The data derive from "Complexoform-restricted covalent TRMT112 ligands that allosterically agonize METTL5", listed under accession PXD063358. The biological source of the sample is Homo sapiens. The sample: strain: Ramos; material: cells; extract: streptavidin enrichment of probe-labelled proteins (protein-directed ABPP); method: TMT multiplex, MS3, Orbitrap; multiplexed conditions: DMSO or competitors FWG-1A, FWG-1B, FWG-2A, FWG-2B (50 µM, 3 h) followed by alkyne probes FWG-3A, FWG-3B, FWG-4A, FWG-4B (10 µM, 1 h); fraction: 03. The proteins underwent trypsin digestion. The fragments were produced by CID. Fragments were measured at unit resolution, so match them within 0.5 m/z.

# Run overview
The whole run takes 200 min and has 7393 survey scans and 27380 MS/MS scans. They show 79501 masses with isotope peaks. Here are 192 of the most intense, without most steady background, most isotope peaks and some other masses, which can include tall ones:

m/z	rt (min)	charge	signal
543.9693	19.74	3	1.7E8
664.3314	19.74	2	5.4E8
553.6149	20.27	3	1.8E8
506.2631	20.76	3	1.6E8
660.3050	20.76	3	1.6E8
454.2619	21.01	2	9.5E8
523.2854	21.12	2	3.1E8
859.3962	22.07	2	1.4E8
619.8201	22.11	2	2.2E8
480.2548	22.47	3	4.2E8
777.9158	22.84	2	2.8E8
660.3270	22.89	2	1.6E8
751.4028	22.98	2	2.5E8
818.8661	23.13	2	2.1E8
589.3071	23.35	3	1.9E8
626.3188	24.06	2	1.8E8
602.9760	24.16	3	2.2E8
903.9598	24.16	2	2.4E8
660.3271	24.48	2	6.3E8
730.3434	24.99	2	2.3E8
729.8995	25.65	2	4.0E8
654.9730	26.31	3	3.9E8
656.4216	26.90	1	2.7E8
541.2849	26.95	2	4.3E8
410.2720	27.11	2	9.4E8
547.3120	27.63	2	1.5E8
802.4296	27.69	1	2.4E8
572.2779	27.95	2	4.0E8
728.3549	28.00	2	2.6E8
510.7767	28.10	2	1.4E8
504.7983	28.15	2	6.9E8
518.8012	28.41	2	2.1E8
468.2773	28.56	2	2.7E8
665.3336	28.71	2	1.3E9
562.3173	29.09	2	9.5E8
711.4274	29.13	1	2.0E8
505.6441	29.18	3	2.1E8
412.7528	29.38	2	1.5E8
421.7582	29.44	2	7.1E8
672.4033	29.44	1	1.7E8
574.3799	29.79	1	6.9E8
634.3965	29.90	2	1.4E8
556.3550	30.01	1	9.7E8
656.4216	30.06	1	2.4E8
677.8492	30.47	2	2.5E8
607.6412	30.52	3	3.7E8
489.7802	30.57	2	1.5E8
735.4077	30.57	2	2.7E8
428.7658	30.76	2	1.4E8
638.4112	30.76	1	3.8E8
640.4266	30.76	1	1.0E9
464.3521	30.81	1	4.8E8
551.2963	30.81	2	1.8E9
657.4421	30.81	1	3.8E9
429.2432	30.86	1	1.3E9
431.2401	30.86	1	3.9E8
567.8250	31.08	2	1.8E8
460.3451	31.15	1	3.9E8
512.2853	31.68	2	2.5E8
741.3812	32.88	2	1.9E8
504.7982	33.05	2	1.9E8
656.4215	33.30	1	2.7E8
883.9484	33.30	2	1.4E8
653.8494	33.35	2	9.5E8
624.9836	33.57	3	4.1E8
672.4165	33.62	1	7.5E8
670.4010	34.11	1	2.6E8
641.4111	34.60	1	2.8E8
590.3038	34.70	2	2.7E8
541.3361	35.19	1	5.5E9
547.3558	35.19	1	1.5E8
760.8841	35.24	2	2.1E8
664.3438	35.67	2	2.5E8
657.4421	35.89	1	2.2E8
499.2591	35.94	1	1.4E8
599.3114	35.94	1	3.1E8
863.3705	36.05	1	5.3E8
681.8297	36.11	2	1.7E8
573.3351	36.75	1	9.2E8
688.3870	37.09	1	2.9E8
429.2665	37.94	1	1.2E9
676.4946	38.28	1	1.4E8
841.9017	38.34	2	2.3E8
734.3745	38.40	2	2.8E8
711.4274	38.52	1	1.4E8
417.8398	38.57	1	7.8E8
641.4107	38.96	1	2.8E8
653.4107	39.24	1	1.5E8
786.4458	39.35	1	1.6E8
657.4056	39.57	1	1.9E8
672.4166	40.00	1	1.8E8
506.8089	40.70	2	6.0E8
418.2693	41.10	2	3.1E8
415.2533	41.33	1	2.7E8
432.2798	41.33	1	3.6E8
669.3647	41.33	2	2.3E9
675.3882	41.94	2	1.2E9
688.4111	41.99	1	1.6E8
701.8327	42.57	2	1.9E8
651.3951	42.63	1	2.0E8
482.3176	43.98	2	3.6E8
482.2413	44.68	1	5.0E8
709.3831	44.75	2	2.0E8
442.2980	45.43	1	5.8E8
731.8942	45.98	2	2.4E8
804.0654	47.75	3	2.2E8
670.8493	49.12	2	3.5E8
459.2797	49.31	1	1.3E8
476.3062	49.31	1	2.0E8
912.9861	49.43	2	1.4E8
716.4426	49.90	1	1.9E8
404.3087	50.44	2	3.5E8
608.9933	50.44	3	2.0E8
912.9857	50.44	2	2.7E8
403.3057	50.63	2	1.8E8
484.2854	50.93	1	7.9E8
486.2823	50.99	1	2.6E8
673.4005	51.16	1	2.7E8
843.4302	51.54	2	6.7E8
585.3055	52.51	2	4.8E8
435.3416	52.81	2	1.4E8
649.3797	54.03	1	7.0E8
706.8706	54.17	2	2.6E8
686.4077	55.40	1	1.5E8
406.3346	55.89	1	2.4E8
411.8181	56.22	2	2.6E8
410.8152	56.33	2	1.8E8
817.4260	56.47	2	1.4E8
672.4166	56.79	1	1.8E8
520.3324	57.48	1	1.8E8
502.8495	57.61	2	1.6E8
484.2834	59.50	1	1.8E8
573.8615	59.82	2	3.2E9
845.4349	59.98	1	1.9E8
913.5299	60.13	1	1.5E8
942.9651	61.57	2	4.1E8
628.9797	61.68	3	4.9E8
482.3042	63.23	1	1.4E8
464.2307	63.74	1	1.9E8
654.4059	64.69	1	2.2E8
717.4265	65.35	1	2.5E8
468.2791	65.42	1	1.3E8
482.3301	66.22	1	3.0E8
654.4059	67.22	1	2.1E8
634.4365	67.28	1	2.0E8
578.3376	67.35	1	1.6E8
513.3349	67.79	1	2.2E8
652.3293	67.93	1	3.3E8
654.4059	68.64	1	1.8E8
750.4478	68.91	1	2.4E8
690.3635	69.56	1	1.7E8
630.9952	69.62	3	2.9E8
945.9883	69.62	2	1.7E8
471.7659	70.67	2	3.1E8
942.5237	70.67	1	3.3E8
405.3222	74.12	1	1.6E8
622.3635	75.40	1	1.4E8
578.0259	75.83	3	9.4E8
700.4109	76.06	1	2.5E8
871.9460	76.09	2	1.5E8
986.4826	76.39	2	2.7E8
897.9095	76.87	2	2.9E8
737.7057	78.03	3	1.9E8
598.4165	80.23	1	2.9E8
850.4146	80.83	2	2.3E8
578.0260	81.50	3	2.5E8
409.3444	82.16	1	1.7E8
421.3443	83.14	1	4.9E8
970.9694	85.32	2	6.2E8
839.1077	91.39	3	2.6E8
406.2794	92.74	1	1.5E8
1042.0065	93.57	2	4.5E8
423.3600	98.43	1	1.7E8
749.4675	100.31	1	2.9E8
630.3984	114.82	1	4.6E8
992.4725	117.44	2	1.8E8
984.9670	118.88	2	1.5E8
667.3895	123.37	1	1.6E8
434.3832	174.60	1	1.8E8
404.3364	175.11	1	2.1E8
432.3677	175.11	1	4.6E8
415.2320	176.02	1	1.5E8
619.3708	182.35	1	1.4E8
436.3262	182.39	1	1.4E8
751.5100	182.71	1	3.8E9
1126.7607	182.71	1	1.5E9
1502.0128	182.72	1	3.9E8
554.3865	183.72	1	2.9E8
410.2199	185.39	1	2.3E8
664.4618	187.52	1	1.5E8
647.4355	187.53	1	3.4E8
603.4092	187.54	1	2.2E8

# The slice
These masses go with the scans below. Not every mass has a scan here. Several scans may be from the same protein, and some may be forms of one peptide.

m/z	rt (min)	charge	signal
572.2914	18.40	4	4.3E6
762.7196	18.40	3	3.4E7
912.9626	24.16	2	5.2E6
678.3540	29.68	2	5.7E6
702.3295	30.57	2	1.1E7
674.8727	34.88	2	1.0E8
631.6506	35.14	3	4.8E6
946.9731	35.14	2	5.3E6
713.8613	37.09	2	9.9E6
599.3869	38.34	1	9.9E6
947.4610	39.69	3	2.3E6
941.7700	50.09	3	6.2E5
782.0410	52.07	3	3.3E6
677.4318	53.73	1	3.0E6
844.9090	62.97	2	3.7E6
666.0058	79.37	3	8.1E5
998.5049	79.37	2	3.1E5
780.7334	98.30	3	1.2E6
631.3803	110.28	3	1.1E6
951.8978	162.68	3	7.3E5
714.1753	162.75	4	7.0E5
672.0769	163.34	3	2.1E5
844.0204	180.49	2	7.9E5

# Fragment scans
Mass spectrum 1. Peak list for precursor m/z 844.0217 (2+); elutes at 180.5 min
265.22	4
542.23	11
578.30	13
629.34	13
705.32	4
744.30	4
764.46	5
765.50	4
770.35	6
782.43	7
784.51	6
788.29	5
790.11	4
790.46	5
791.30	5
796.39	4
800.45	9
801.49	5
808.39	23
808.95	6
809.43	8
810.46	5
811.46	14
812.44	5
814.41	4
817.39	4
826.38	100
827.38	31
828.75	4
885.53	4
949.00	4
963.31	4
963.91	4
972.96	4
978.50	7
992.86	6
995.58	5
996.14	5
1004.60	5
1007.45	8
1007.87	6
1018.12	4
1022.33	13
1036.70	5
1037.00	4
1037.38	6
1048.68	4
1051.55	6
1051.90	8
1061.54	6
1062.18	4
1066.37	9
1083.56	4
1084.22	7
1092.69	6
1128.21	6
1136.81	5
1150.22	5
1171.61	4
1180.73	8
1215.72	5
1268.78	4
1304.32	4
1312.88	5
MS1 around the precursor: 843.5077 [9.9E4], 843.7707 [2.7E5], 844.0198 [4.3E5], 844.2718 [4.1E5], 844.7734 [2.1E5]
Fragment ions: nothing assigned
Possible peptides: unidentified

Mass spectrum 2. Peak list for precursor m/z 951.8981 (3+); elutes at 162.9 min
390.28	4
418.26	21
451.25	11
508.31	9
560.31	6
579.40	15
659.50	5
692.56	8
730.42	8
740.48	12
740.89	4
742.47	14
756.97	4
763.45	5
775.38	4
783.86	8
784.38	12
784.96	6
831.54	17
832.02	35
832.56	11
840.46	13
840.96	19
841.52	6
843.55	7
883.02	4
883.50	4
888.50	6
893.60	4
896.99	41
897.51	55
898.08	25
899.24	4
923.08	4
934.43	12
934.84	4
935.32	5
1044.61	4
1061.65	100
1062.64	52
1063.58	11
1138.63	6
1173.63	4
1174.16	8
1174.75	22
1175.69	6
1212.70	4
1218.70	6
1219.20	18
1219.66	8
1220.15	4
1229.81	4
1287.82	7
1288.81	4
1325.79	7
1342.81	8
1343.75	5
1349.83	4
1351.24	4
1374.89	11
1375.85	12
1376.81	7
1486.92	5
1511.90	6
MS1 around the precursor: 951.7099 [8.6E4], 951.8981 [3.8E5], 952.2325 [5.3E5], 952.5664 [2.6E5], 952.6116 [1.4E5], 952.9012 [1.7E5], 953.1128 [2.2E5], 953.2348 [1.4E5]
Fragment ions: 451.25 -> y(1)+ +K[TMTpro]; 508.31 -> y(2)+ +G; 579.40 -> y(3)+ +A; 692.56 -> y(4)+ +L; 893.60 -> y(6)+ +SN; 1061.65 -> y(8)+ +PA; 1174.75 -> y(9)+ +L; 1287.82 -> y(10)+ +L; 1374.89 -> y(11)+ +S; 1511.90 -> y(12)+ +H; 1219.20 -> y(20)++; 418.26 -> b(1)+ +[TMTpro]-I; 742.47 -> b(4)+ +PLN; 1229.81 -> b(8)+; 1342.81 -> b(9)+ +L; 740.48 -> b(10)++ +H; 784.38 -> b(11)++ +S; 840.96 -> b(12)++ +L; 897.51 -> b(13)++ +L; 1173.63 -> b(19)++; 1044.61 -> y(8)-NH3+; 1212.70 -> b(8)-NH3+; 1325.79 -> b(9)-NH3+; 831.54 -> b(12)-H2O++; 390.28 -> a(1)+; 1062.64 -> y(8)+ M+1; 1175.69 -> y(9)+ M+1; 1288.81 -> y(10)+ M+1; 1343.75 -> b(9)+ M+1
Possible peptides:
#1 [TMTpro]-IPLNPYLNLHSLLPASNLAGK[TMTpro]: 0.99
Source protein: Isoform 2 of Ribonucleoprotein PTB-binding 1 (RAVER1, Q8IY67-2)

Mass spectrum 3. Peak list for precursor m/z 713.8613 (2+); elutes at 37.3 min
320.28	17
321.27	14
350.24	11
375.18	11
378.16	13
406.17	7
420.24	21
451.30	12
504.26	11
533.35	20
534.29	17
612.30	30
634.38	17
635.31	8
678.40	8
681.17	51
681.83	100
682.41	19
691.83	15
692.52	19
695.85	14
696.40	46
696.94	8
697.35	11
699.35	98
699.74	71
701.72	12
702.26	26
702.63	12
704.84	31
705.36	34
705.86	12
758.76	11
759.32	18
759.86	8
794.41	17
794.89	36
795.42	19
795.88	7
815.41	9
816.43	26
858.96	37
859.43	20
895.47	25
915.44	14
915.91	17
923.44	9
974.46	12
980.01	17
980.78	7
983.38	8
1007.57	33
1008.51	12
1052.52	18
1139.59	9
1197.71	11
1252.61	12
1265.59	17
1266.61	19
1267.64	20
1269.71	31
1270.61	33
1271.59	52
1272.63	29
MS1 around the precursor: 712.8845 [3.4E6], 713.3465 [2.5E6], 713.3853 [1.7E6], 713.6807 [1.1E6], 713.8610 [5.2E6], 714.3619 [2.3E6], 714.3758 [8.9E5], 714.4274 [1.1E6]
Fragment ions: 375.18 -> y(3)+ +SLR; 504.26 -> y(4)+ +E; 1007.57 -> y(8)+; 420.24 -> b(1)+ +[TMTpro]-D; 634.38 -> b(3)+ +TI; 794.41 -> b(4)+ +C[Carbamidomethyl]; 923.44 -> b(5)+ +E; 1052.52 -> b(6)+ +E; 1139.59 -> b(7)+ +S; 1252.61 -> b(8)+ +L; 704.84 -> precursor-H2O++; 635.31 -> b(3)+ M+1; 1008.51 -> y(8)+ M+1
Possible peptides:
#1 [TMTpro]-DTIC[Carbamidomethyl]EESLR: 0.90
Source protein: Outer kinetochore KNL1 complex subunit KNL1 (KNL1, Q8NG31)

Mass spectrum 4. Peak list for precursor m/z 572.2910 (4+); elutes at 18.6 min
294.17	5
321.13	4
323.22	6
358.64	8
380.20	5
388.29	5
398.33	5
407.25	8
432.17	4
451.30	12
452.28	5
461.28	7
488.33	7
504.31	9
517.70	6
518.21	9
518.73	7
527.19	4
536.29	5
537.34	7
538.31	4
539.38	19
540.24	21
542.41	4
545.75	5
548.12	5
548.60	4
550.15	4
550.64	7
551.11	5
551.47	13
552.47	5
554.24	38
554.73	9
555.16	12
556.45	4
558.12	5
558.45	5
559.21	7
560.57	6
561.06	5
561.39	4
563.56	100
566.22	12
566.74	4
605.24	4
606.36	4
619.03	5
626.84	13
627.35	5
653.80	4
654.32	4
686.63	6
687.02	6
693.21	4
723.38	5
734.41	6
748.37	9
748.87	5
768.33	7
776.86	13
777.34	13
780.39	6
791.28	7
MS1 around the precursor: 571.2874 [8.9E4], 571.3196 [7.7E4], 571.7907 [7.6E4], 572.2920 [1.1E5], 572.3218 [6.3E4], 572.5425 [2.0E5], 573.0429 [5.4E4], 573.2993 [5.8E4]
Fragment ions: 432.17 -> y(3)+ +EQR; 626.84 -> y(8)++; 748.37 -> y(10)++ +NE; 777.34 -> y(11)++ +G; 504.31 -> b(2)+ +[TMTpro]-AQ; 734.41 -> b(4)+ +TE; 566.22 -> b(8)-H2O++; 518.21 -> b(7)++ or y(11)+++
Possible peptides:
#1 [TMTpro]-AQTEGNEDSEGK[TMTpro]EQR: 0.99
Source protein: StAR-related lipid transfer protein 7, mitochondrial (STARD7, Q9NQZ5)

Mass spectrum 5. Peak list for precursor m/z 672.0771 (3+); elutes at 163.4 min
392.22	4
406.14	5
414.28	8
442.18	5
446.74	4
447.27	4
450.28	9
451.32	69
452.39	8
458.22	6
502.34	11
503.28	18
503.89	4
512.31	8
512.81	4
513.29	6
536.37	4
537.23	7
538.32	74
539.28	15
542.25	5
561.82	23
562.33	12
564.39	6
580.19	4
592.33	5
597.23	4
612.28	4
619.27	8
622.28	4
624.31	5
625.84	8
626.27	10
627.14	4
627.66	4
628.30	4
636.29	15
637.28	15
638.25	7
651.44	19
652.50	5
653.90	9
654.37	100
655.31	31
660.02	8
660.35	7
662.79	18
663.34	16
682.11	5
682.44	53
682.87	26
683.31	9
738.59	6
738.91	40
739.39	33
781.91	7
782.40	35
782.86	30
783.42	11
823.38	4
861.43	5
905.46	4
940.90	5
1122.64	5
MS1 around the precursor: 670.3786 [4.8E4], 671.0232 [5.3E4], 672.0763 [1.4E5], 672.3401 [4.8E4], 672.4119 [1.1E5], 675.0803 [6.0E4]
Fragment ions: 451.32 -> y(1)+ +K[TMTpro]; 538.32 -> y(2)+ +S; 651.44 -> y(3)+ +L; 406.14 -> b(1)+ +[TMTpro]-T; 624.31 -> b(3)+ +FA; 823.38 -> b(5)+ +AQ; 512.31 -> b(7)++ +SL; 1122.64 -> b(8)+ +V; 561.82 -> b(8)++; 626.27 -> b(9)++ +Q; 682.44 -> b(10)++ +L; 738.91 -> b(11)++ +L; 782.40 -> b(12)++ +S; 503.28 -> b(7)-H2O++; 452.39 -> y(1)+ M+1; 539.28 -> y(2)+ M+1; 652.50 -> y(3)+ M+1
Possible peptides:
#1 [TMTpro]-TFAAQSLVQLLSK[TMTpro]: 0.99
Source protein: Condensin-2 complex subunit D3 (NCAPD3, P42695)

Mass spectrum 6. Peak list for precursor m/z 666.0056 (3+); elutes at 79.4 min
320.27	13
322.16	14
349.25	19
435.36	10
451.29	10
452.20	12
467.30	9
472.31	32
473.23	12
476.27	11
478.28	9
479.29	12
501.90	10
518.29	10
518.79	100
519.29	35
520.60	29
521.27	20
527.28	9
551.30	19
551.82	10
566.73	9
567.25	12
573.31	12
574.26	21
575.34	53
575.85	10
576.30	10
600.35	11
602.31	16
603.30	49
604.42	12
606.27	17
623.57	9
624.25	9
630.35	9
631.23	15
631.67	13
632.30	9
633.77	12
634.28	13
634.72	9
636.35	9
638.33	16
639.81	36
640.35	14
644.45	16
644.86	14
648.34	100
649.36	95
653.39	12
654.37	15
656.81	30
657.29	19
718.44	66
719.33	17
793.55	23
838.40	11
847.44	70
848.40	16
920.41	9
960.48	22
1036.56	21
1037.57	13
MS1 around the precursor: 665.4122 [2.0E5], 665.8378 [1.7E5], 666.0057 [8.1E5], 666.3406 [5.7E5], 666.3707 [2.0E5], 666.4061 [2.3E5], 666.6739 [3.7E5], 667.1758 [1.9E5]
Fragment ions: 322.16 -> y(2)+ +M[Oxidation]R; 435.36 -> y(3)+ +I; 603.30 -> y(5)+ +PA; 718.44 -> y(6)+ +D; 847.44 -> y(7)+ +E; 960.48 -> y(8)+ +L; 602.31 -> y(10)++ +NE; 452.20 -> b(1)+ +[TMTpro]-M[Oxidation]; 551.30 -> b(2)+ +V; 793.55 -> b(4)+ +IE; 1036.56 -> b(6)+ +NE; 518.79 -> b(6)++; 575.34 -> b(7)++ +L; 639.81 -> b(8)++ +E; 604.42 -> y(5)+ M+1; 719.33 -> y(6)+ M+1; 848.40 -> y(7)+ M+1; 1037.57 -> b(6)+ M+1
Possible peptides:
#1 [TMTpro]-M[Oxidation]VIENELEDPAIM[Oxidation]R: 0.99
Source protein: Protein PAT1 homolog 1 (PATL1, Q86TB9)

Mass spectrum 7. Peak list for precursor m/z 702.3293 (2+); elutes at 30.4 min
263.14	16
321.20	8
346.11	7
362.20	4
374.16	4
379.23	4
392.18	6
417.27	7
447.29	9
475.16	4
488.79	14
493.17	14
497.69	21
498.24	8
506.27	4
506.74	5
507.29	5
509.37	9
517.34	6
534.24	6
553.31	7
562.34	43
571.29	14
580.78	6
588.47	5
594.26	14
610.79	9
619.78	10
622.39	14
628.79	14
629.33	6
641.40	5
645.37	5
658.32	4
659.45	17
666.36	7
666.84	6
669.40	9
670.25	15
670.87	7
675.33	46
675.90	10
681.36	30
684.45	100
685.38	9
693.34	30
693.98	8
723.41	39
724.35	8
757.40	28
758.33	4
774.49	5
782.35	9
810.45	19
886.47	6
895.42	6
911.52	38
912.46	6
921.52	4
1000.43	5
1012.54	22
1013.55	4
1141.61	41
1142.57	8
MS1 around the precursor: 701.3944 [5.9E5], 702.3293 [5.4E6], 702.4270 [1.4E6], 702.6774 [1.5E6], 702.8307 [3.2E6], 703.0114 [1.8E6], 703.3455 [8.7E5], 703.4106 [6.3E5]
Fragment ions: 263.14 -> y(2)+ +DE; 392.18 -> y(3)+ +E; 493.17 -> y(4)+ +T; 594.26 -> y(5)+ +T; 681.36 -> y(6)+ +S; 782.35 -> y(7)+ +T; 895.42 -> y(8)+ +L; 362.20 -> b(1)+ +[TMTpro]-G; 509.37 -> b(2)+ +M[Oxidation]; 622.39 -> b(3)+ +L; 723.41 -> b(4)+ +T; 810.45 -> b(5)+ +S; 911.52 -> b(6)+ +T; 1012.54 -> b(7)+ +T; 1141.61 -> b(8)+ +E; 374.16 -> y(3)-H2O+; 475.16 -> y(4)-H2O+; 693.34 -> precursor-H2O++; 724.35 -> b(4)+ M+1; 912.46 -> b(6)+ M+1; 1013.55 -> b(7)+ M+1; 1142.57 -> b(8)+ M+1
Possible peptides:
#1 [TMTpro]-GM[Oxidation]LTSTTEDE: 0.99
Source protein: Phosphatidate cytidylyltransferase 2 (CDS2, O95674)

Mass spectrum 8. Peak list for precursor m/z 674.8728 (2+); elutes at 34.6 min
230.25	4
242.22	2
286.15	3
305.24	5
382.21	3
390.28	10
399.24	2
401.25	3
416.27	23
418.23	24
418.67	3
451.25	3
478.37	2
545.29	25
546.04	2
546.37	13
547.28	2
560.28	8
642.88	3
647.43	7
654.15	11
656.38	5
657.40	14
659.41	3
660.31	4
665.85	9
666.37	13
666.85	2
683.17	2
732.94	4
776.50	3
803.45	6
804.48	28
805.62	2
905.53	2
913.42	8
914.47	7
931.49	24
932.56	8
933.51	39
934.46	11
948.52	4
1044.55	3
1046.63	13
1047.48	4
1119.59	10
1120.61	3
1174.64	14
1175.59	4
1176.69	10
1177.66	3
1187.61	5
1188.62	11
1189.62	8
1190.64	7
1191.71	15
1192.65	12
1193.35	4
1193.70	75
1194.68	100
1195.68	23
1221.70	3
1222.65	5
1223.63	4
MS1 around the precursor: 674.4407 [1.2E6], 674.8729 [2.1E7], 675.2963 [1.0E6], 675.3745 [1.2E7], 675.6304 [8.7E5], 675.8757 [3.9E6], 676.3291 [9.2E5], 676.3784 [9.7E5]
Fragment ions: 416.27 -> y(3)+ +LQR; 545.29 -> y(4)+ +E; 803.45 -> y(6)+ +EE; 931.49 -> y(7)+ +Q; 418.23 -> b(1)+ +[TMTpro]-I; 546.37 -> b(2)+ +Q; 804.48 -> b(4)+ +EE; 933.51 -> b(5)+ +E; 1046.63 -> b(6)+ +L; 1174.64 -> b(7)+ +Q; 286.15 -> y(2)-NH3+; 399.24 -> y(3)-NH3+; 656.38 -> y(5)-H2O+; 913.42 -> y(7)-H2O+; 657.40 -> b(3)-H2O+; 390.28 -> a(1)+; 647.43 -> a(3)+; 776.50 -> a(4)+; 905.53 -> a(5)+; 665.85 -> precursor-H2O++; 547.28 -> b(2)+ M+1; 805.62 -> b(4)+ M+1; 932.56 -> y(7)+ M+1; 934.46 -> b(5)+ M+1; 1047.48 -> b(6)+ M+1; 1175.59 -> b(7)+ M+1
Possible peptides:
#1 [TMTpro]-IQEEELQR: 0.99
Source protein: StAR-related lipid transfer protein 7, mitochondrial (STARD7, Q9NQZ5)

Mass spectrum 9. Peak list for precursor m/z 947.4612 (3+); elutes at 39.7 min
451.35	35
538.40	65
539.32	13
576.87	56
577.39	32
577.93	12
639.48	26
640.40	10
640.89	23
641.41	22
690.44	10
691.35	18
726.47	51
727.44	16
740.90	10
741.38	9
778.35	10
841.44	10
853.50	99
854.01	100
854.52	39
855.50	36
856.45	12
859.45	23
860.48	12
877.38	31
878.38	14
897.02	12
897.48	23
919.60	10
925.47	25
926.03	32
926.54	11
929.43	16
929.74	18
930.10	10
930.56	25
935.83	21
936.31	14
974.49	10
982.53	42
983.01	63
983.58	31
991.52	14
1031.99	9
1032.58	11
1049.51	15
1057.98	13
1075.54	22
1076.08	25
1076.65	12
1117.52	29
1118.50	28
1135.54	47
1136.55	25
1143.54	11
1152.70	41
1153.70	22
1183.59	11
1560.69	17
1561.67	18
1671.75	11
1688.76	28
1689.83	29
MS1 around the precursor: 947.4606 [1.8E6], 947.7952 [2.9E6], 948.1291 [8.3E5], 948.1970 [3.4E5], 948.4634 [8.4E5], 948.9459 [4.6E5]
Fragment ions: 451.35 -> y(1)+ +K[TMTpro]; 538.40 -> y(2)+ +S; 639.48 -> y(3)+ +T; 726.47 -> y(4)+ +S; 855.50 -> y(5)+ +E; 1152.70 -> y(8)+ +PSL; 576.87 -> y(8)++; 640.89 -> y(9)++ +Q; 740.90 -> y(11)++ +AE; 853.50 -> y(13)++ +PQ; 897.02 -> y(14)++ +S; 925.47 -> y(15)++ +G; 982.53 -> y(16)++ +N; 1031.99 -> y(17)++ +V; 1075.54 -> y(18)++ +S; 1183.59 -> y(20)++ +SQ; 691.35 -> b(7)+; 778.35 -> b(8)+ +S; 877.38 -> b(9)+ +V; 991.52 -> b(10)+ +N; 1135.54 -> b(12)+ +GS; 1560.69 -> b(16)+; 1688.76 -> b(17)+ +Q; 1057.98 -> b(21)++; 859.45 -> b(9)-H2O+; 974.49 -> b(10)-NH3+; 1117.52 -> b(12)-H2O+; 1671.75 -> b(17)-NH3+; 539.32 -> y(2)+ M+1; 640.40 -> y(3)+ M+1; 727.44 -> y(4)+ M+1; 856.45 -> y(5)+ M+1; 860.48 -> b(9)-H2O+ M+1; 878.38 -> b(9)+ M+1; 1136.55 -> b(12)+ M+1; 1153.70 -> y(8)+ M+1; 1561.67 -> b(16)+ M+1; 1689.83 -> b(17)+ M+1
Possible peptides:
#1 DTSATSQSVNGSPQAEQPSLESTSK[TMTpro]: 0.99
Source protein: Zinc finger C3HC-type protein 1 (ZC3HC1, Q86WB0)

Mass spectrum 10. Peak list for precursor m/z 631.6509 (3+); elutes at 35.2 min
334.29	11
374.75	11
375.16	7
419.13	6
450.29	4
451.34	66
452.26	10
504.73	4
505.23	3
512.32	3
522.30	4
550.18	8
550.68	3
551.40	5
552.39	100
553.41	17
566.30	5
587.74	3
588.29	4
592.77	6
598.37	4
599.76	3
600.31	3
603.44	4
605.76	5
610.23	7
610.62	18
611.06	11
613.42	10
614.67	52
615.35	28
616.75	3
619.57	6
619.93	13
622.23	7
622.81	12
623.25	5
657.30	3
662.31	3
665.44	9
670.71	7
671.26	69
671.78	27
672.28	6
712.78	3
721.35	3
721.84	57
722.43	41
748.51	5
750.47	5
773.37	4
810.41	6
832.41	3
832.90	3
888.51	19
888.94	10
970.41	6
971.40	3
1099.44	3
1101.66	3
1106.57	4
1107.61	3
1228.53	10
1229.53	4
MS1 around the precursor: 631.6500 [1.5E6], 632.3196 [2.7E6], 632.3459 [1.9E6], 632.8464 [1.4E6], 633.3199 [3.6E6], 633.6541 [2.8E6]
Fragment ions: 451.34 -> y(1)+ +K[TMTpro]; 552.39 -> y(2)+ +T; 665.44 -> y(3)+ +I; 566.30 -> b(3)+ +[TMTpro]-SSS; 810.41 -> b(5)+ +DE; 970.41 -> b(6)+ +C[Carbamidomethyl]; 1099.44 -> b(7)+ +E; 550.18 -> b(7)++; 1228.53 -> b(8)+ +E; 614.67 -> b(8)++; 671.26 -> b(9)++ +I; 721.84 -> b(10)++ +T; 452.26 -> y(1)+ M+1; 553.41 -> y(2)+ M+1; 971.40 -> b(6)+ M+1; 1229.53 -> b(8)+ M+1
Possible peptides:
#1 [TMTpro]-SSSDEC[Carbamidomethyl]EEITK[TMTpro]: 0.99
Source protein: Outer kinetochore KNL1 complex subunit KNL1 (KNL1, Q8NG31)

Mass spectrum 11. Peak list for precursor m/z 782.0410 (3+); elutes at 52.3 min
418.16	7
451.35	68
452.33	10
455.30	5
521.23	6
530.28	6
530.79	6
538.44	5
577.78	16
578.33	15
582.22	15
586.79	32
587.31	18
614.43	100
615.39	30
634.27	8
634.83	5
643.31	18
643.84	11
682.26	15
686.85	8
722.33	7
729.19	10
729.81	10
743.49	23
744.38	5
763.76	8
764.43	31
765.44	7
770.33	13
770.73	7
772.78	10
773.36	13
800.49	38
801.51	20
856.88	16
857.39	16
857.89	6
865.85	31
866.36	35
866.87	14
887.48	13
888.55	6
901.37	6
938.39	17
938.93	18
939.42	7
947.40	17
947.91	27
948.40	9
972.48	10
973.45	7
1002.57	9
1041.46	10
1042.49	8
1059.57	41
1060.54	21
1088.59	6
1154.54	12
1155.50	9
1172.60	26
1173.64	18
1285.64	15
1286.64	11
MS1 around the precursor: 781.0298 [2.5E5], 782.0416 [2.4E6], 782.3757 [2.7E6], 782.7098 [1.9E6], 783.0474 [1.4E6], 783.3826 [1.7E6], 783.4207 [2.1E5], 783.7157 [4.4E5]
Fragment ions: 451.35 -> y(1)+ +K[TMTpro]; 614.43 -> y(2)+ +Y; 743.49 -> y(3)+ +E; 800.49 -> y(4)+ +G; 887.48 -> y(5)+ +S; 1002.57 -> y(6)+ +D; 1059.57 -> y(7)+ +G; 686.85 -> y(10)++ +SIL; 722.33 -> y(11)++ +A; 455.30 -> b(4)+; 901.37 -> b(8)+; 972.48 -> b(9)+ +A; 586.79 -> b(11)++ +SI; 772.78 -> b(15)++; 866.36 -> b(17)++ +GE; 947.40 -> b(18)++ +Y; 1041.46 -> b(10)-H2O+; 1154.54 -> b(11)-H2O+; 856.88 -> b(17)-H2O++; 643.31 -> b(12)++ or y(9)++; 1172.60 -> y(8)+ or b(11)+; 1285.64 -> b(12)+ or y(9)+; 452.33 -> y(1)+ M+1; 615.39 -> y(2)+ M+1; 888.55 -> y(5)+ M+1; 973.45 -> b(9)+ M+1; 1042.49 -> b(10)-H2O+ M+1; 1060.54 -> y(7)+ M+1; 1155.50 -> b(11)-H2O+ M+1
Possible peptides:
#1 THTDTESEASILGDSGEYK[TMTpro]: 0.99
Source protein: Peptidyl-tRNA hydrolase 2, mitochondrial (PTRH2, Q9Y3E5)

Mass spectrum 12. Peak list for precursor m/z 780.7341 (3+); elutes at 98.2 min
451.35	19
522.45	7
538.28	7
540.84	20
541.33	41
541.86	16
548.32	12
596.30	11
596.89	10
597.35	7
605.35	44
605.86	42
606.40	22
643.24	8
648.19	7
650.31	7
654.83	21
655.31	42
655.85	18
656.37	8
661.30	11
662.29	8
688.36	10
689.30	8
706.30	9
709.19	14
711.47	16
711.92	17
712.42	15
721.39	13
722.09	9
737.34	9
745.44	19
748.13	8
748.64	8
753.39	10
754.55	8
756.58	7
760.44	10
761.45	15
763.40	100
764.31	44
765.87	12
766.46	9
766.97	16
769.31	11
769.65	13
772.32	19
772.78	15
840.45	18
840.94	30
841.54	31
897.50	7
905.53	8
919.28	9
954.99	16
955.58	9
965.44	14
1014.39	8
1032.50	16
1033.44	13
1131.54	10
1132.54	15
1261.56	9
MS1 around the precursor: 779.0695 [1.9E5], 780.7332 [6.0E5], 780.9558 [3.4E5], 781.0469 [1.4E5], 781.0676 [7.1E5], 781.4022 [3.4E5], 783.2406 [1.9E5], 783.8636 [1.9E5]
Fragment ions: 451.35 -> y(1)+ +K[TMTpro]; 655.31 -> y(10)++; 711.92 -> y(11)++ +L; 840.94 -> y(13)++ +EE; 954.99 -> y(15)++ +DI; 661.30 -> b(6)+; 919.28 -> b(8)+ +EE; 1032.50 -> b(9)+ +L; 1131.54 -> b(10)+ +V; 643.24 -> b(6)-H2O+; 772.32 -> b(7)-H2O+; 1014.39 -> b(9)-H2O+; 548.32 -> y(2)+ or b(5)+; 605.35 -> y(3)+ or y(9)++; 1033.44 -> b(9)+ M+1
Possible peptides:
#1 DTSEDIEELVEPVAAHGPK[TMTpro]: 0.99
Source protein: 26S proteasome non-ATPase regulatory subunit 1 (PSMD1, Q99460)

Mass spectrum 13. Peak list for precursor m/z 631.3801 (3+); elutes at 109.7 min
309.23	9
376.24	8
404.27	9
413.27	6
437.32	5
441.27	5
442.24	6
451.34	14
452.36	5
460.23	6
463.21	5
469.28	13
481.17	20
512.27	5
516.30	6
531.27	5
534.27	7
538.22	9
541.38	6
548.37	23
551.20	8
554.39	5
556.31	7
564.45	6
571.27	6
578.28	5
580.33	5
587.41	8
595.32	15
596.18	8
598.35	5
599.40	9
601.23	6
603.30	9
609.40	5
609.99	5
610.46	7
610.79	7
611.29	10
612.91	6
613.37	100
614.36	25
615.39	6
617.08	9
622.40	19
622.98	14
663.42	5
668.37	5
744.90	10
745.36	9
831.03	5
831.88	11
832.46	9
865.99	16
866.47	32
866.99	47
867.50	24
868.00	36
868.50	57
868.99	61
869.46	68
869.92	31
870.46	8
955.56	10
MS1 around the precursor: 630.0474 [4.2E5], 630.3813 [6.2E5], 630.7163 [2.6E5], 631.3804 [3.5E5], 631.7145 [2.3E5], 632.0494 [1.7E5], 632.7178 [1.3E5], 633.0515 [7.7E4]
Fragment ions: 451.34 -> y(1)+ +K[TMTpro]; 548.37 -> y(2)+ +P; 955.56 -> y(5)+ +PYF; 556.31 -> y(6)++ +R; 613.37 -> y(7)++ +I; 663.42 -> y(8)++ +T; 744.90 -> y(9)++ +Y; 404.27 -> b(1)+ +[TMTpro]-V; 668.37 -> b(3)+ +YT; 469.28 -> b(5)++ +IR; 599.40 -> b(7)++ +PY; 376.24 -> a(1)+; 452.36 -> y(1)+ M+1
Possible peptides:
#1 [TMTpro]-VYTIRPYFPK[TMTpro]: 0.90
Source protein: Protein O-GlcNAcase (OGA, O60502)

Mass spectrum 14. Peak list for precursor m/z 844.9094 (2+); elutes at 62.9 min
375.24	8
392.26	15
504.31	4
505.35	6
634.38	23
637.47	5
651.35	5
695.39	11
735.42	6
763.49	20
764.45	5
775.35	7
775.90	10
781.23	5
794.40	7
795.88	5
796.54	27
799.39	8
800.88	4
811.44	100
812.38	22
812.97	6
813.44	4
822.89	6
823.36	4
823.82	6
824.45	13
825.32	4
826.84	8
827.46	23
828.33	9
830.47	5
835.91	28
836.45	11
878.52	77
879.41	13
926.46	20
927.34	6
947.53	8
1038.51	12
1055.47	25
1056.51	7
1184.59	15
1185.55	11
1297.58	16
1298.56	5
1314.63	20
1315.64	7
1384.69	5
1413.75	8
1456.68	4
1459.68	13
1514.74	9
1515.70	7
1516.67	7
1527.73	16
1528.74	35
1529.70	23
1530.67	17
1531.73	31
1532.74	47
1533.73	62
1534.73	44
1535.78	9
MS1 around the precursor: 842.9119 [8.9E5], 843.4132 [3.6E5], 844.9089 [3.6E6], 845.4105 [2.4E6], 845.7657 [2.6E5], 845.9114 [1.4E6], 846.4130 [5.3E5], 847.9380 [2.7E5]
Fragment ions: 375.24 -> y(3)+ +VTR; 504.31 -> y(4)+ +E; 651.35 -> y(5)+ +F; 811.44 -> y(6)+ +C[Carbamidomethyl]; 926.46 -> y(7)+ +D; 1055.47 -> y(8)+ +E; 1184.59 -> y(9)+ +E; 1297.58 -> y(10)+ +L; 392.26 -> b(1)+ +[TMTpro]-S; 505.35 -> b(2)+ +L; 634.38 -> b(3)+ +E; 763.49 -> b(4)+ +E; 878.52 -> b(5)+ +D; 1038.51 -> b(6)+ +C[Carbamidomethyl]; 1314.63 -> b(8)+ +FE; 1413.75 -> b(9)+ +V; 1514.74 -> b(10)+ +T; 794.40 -> y(6)-NH3+; 735.42 -> a(4)+; 835.91 -> precursor-H2O++; 764.45 -> b(4)+ M+1; 812.38 -> y(6)+ M+1; 879.41 -> b(5)+ M+1; 927.34 -> y(7)+ M+1; 1056.51 -> y(8)+ M+1; 1298.56 -> y(10)+ M+1; 1315.64 -> b(8)+ M+1; 1515.70 -> b(10)+ M+1
Possible peptides:
#1 [TMTpro]-SLEEDC[Carbamidomethyl]FEVTR: 0.99
Source protein: Unconventional myosin-XIX (MYO19, Q96H55)

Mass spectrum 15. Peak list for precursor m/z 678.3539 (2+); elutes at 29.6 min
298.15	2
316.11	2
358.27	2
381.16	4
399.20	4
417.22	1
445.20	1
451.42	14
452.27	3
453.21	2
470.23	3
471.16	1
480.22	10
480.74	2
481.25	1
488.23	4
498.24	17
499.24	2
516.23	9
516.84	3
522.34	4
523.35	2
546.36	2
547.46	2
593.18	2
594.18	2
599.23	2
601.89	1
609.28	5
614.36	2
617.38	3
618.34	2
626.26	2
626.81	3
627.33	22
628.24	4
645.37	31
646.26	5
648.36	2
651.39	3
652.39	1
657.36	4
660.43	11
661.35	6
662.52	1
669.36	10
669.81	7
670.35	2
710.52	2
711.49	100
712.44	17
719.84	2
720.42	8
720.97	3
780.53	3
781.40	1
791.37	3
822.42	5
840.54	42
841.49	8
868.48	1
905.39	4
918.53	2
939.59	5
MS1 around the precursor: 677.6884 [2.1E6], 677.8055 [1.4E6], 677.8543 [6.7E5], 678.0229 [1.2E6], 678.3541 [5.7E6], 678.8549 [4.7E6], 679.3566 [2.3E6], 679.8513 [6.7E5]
Fragment ions: 451.42 -> y(1)+ +K[TMTpro]; 614.36 -> y(2)+ +Y; 711.49 -> y(3)+ +P; 840.54 -> y(4)+ +E; 939.59 -> y(5)+ +V; 316.11 -> b(3)+ +EGE; 417.22 -> b(4)+ +T; 516.23 -> b(5)+ +V; 645.37 -> b(6)+ +E; 905.39 -> b(8)+ +PY; 822.42 -> y(4)-H2O+; 399.20 -> b(4)-H2O+; 498.24 -> b(5)-H2O+; 627.33 -> b(6)-H2O+; 669.36 -> precursor-H2O++; 452.27 -> y(1)+ M+1; 499.24 -> b(5)-H2O+ M+1; 628.24 -> b(6)-H2O+ M+1; 646.26 -> b(6)+ M+1; 712.44 -> y(3)+ M+1; 841.49 -> y(4)+ M+1
Possible peptides:
#1 EGETVEPYK[TMTpro]: 0.99
Source protein: ATP-dependent RNA helicase A (DHX9, Q08211)

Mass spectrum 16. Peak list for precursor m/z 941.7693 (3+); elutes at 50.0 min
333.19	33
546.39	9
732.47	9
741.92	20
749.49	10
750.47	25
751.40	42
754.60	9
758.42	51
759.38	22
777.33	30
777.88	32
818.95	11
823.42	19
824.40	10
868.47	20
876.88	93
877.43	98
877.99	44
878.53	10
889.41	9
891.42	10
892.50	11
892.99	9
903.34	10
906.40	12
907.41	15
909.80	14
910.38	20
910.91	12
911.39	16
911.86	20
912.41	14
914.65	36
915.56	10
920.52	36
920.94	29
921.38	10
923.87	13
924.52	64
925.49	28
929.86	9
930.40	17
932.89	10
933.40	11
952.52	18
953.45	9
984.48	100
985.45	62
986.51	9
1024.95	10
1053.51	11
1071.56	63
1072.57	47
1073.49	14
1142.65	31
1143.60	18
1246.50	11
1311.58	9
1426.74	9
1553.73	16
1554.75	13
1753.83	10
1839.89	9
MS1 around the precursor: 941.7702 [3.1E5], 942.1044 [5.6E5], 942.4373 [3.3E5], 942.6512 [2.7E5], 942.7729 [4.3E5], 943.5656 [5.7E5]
Fragment ions: 333.19 -> y(3)+ +GTR; 546.39 -> y(6)+ +GGV; 758.42 -> y(8)+ +PD; 984.48 -> y(10)+ +PE; 1071.56 -> y(11)+ +S; 1142.65 -> y(12)+ +A; 823.42 -> b(4)+; 952.52 -> b(5)+ +E; 741.92 -> b(10)++; 1553.73 -> b(11)+ +A; 777.33 -> b(11)++; 876.88 -> b(13)++ +QA; 1839.89 -> b(14)+ +S; 920.52 -> b(14)++; 1246.50 -> b(21)++; 1053.51 -> y(11)-H2O+; 924.52 -> a(5)+; 759.38 -> y(8)+ M+1; 824.40 -> b(4)+ M+1; 953.45 -> b(5)+ M+1; 985.45 -> y(10)+ M+1; 1072.57 -> y(11)+ M+1; 1143.60 -> y(12)+ M+1; 1554.75 -> b(11)+ M+1
Possible peptides:
#1 [TMTpro]-YQNLENDEDGAQASPEPDGGVGTR: 0.90
Source protein: Transmembrane protein 134 (TMEM134, Q9H6X4)

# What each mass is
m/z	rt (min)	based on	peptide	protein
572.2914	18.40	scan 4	[TMTpro]-AQTEGNEDSEGK[TMTpro]EQR	STARD7
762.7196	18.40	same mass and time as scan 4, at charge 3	[TMTpro]-AQTEGNEDSEGK[TMTpro]EQR	STARD7
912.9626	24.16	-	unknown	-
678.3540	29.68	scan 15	EGETVEPYK[TMTpro]	DHX9
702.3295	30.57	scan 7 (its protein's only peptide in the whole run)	[TMTpro]-GM[Oxidation]LTSTTEDE	CDS2 (rests on one peptide)
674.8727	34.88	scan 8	[TMTpro]-IQEEELQR	STARD7
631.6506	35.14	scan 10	[TMTpro]-SSSDEC[Carbamidomethyl]EEITK[TMTpro]	KNL1
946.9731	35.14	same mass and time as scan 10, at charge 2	[TMTpro]-SSSDEC[Carbamidomethyl]EEITK[TMTpro]	KNL1
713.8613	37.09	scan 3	[TMTpro]-DTIC[Carbamidomethyl]EESLR	KNL1
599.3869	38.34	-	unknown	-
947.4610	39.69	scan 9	DTSATSQSVNGSPQAEQPSLESTSK[TMTpro]	ZC3HC1
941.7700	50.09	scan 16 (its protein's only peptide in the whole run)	[TMTpro]-YQNLENDEDGAQASPEPDGGVGTR	TMEM134 (rests on one peptide)
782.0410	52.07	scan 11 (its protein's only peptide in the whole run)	THTDTESEASILGDSGEYK[TMTpro]	PTRH2 (rests on one peptide)
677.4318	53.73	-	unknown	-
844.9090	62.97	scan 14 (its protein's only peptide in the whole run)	[TMTpro]-SLEEDC[Carbamidomethyl]FEVTR	MYO19 (rests on one peptide)
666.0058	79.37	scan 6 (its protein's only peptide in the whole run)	[TMTpro]-M[Oxidation]VIENELEDPAIM[Oxidation]R	PATL1 (rests on one peptide)
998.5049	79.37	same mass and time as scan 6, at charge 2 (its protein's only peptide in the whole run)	[TMTpro]-M[Oxidation]VIENELEDPAIM[Oxidation]R	PATL1 (rests on one peptide)
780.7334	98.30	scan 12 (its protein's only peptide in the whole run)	DTSEDIEELVEPVAAHGPK[TMTpro]	PSMD1 (rests on one peptide)
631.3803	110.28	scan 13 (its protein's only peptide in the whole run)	[TMTpro]-VYTIRPYFPK[TMTpro]	OGA (rests on one peptide)
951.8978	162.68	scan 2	[TMTpro]-IPLNPYLNLHSLLPASNLAGK[TMTpro]	RAVER1
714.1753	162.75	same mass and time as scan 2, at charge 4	[TMTpro]-IPLNPYLNLHSLLPASNLAGK[TMTpro]	RAVER1
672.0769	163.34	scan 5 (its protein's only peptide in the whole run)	[TMTpro]-TFAAQSLVQLLSK[TMTpro]	NCAPD3 (rests on one peptide)
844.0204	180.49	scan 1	unknown	-

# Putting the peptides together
- Scans 3 and 10: 2 peptides of Outer kinetochore KNL1 complex subunit KNL1 (KNL1, Q8NG31). These scans cover residues 633-643 and 1878-1886 of its 2342 residues.
- Scans 4 and 8: 2 peptides of StAR-related lipid transfer protein 7, mitochondrial (STARD7, Q9NQZ5). These scans cover residues 90-97 and 126-140 of its 370 residues.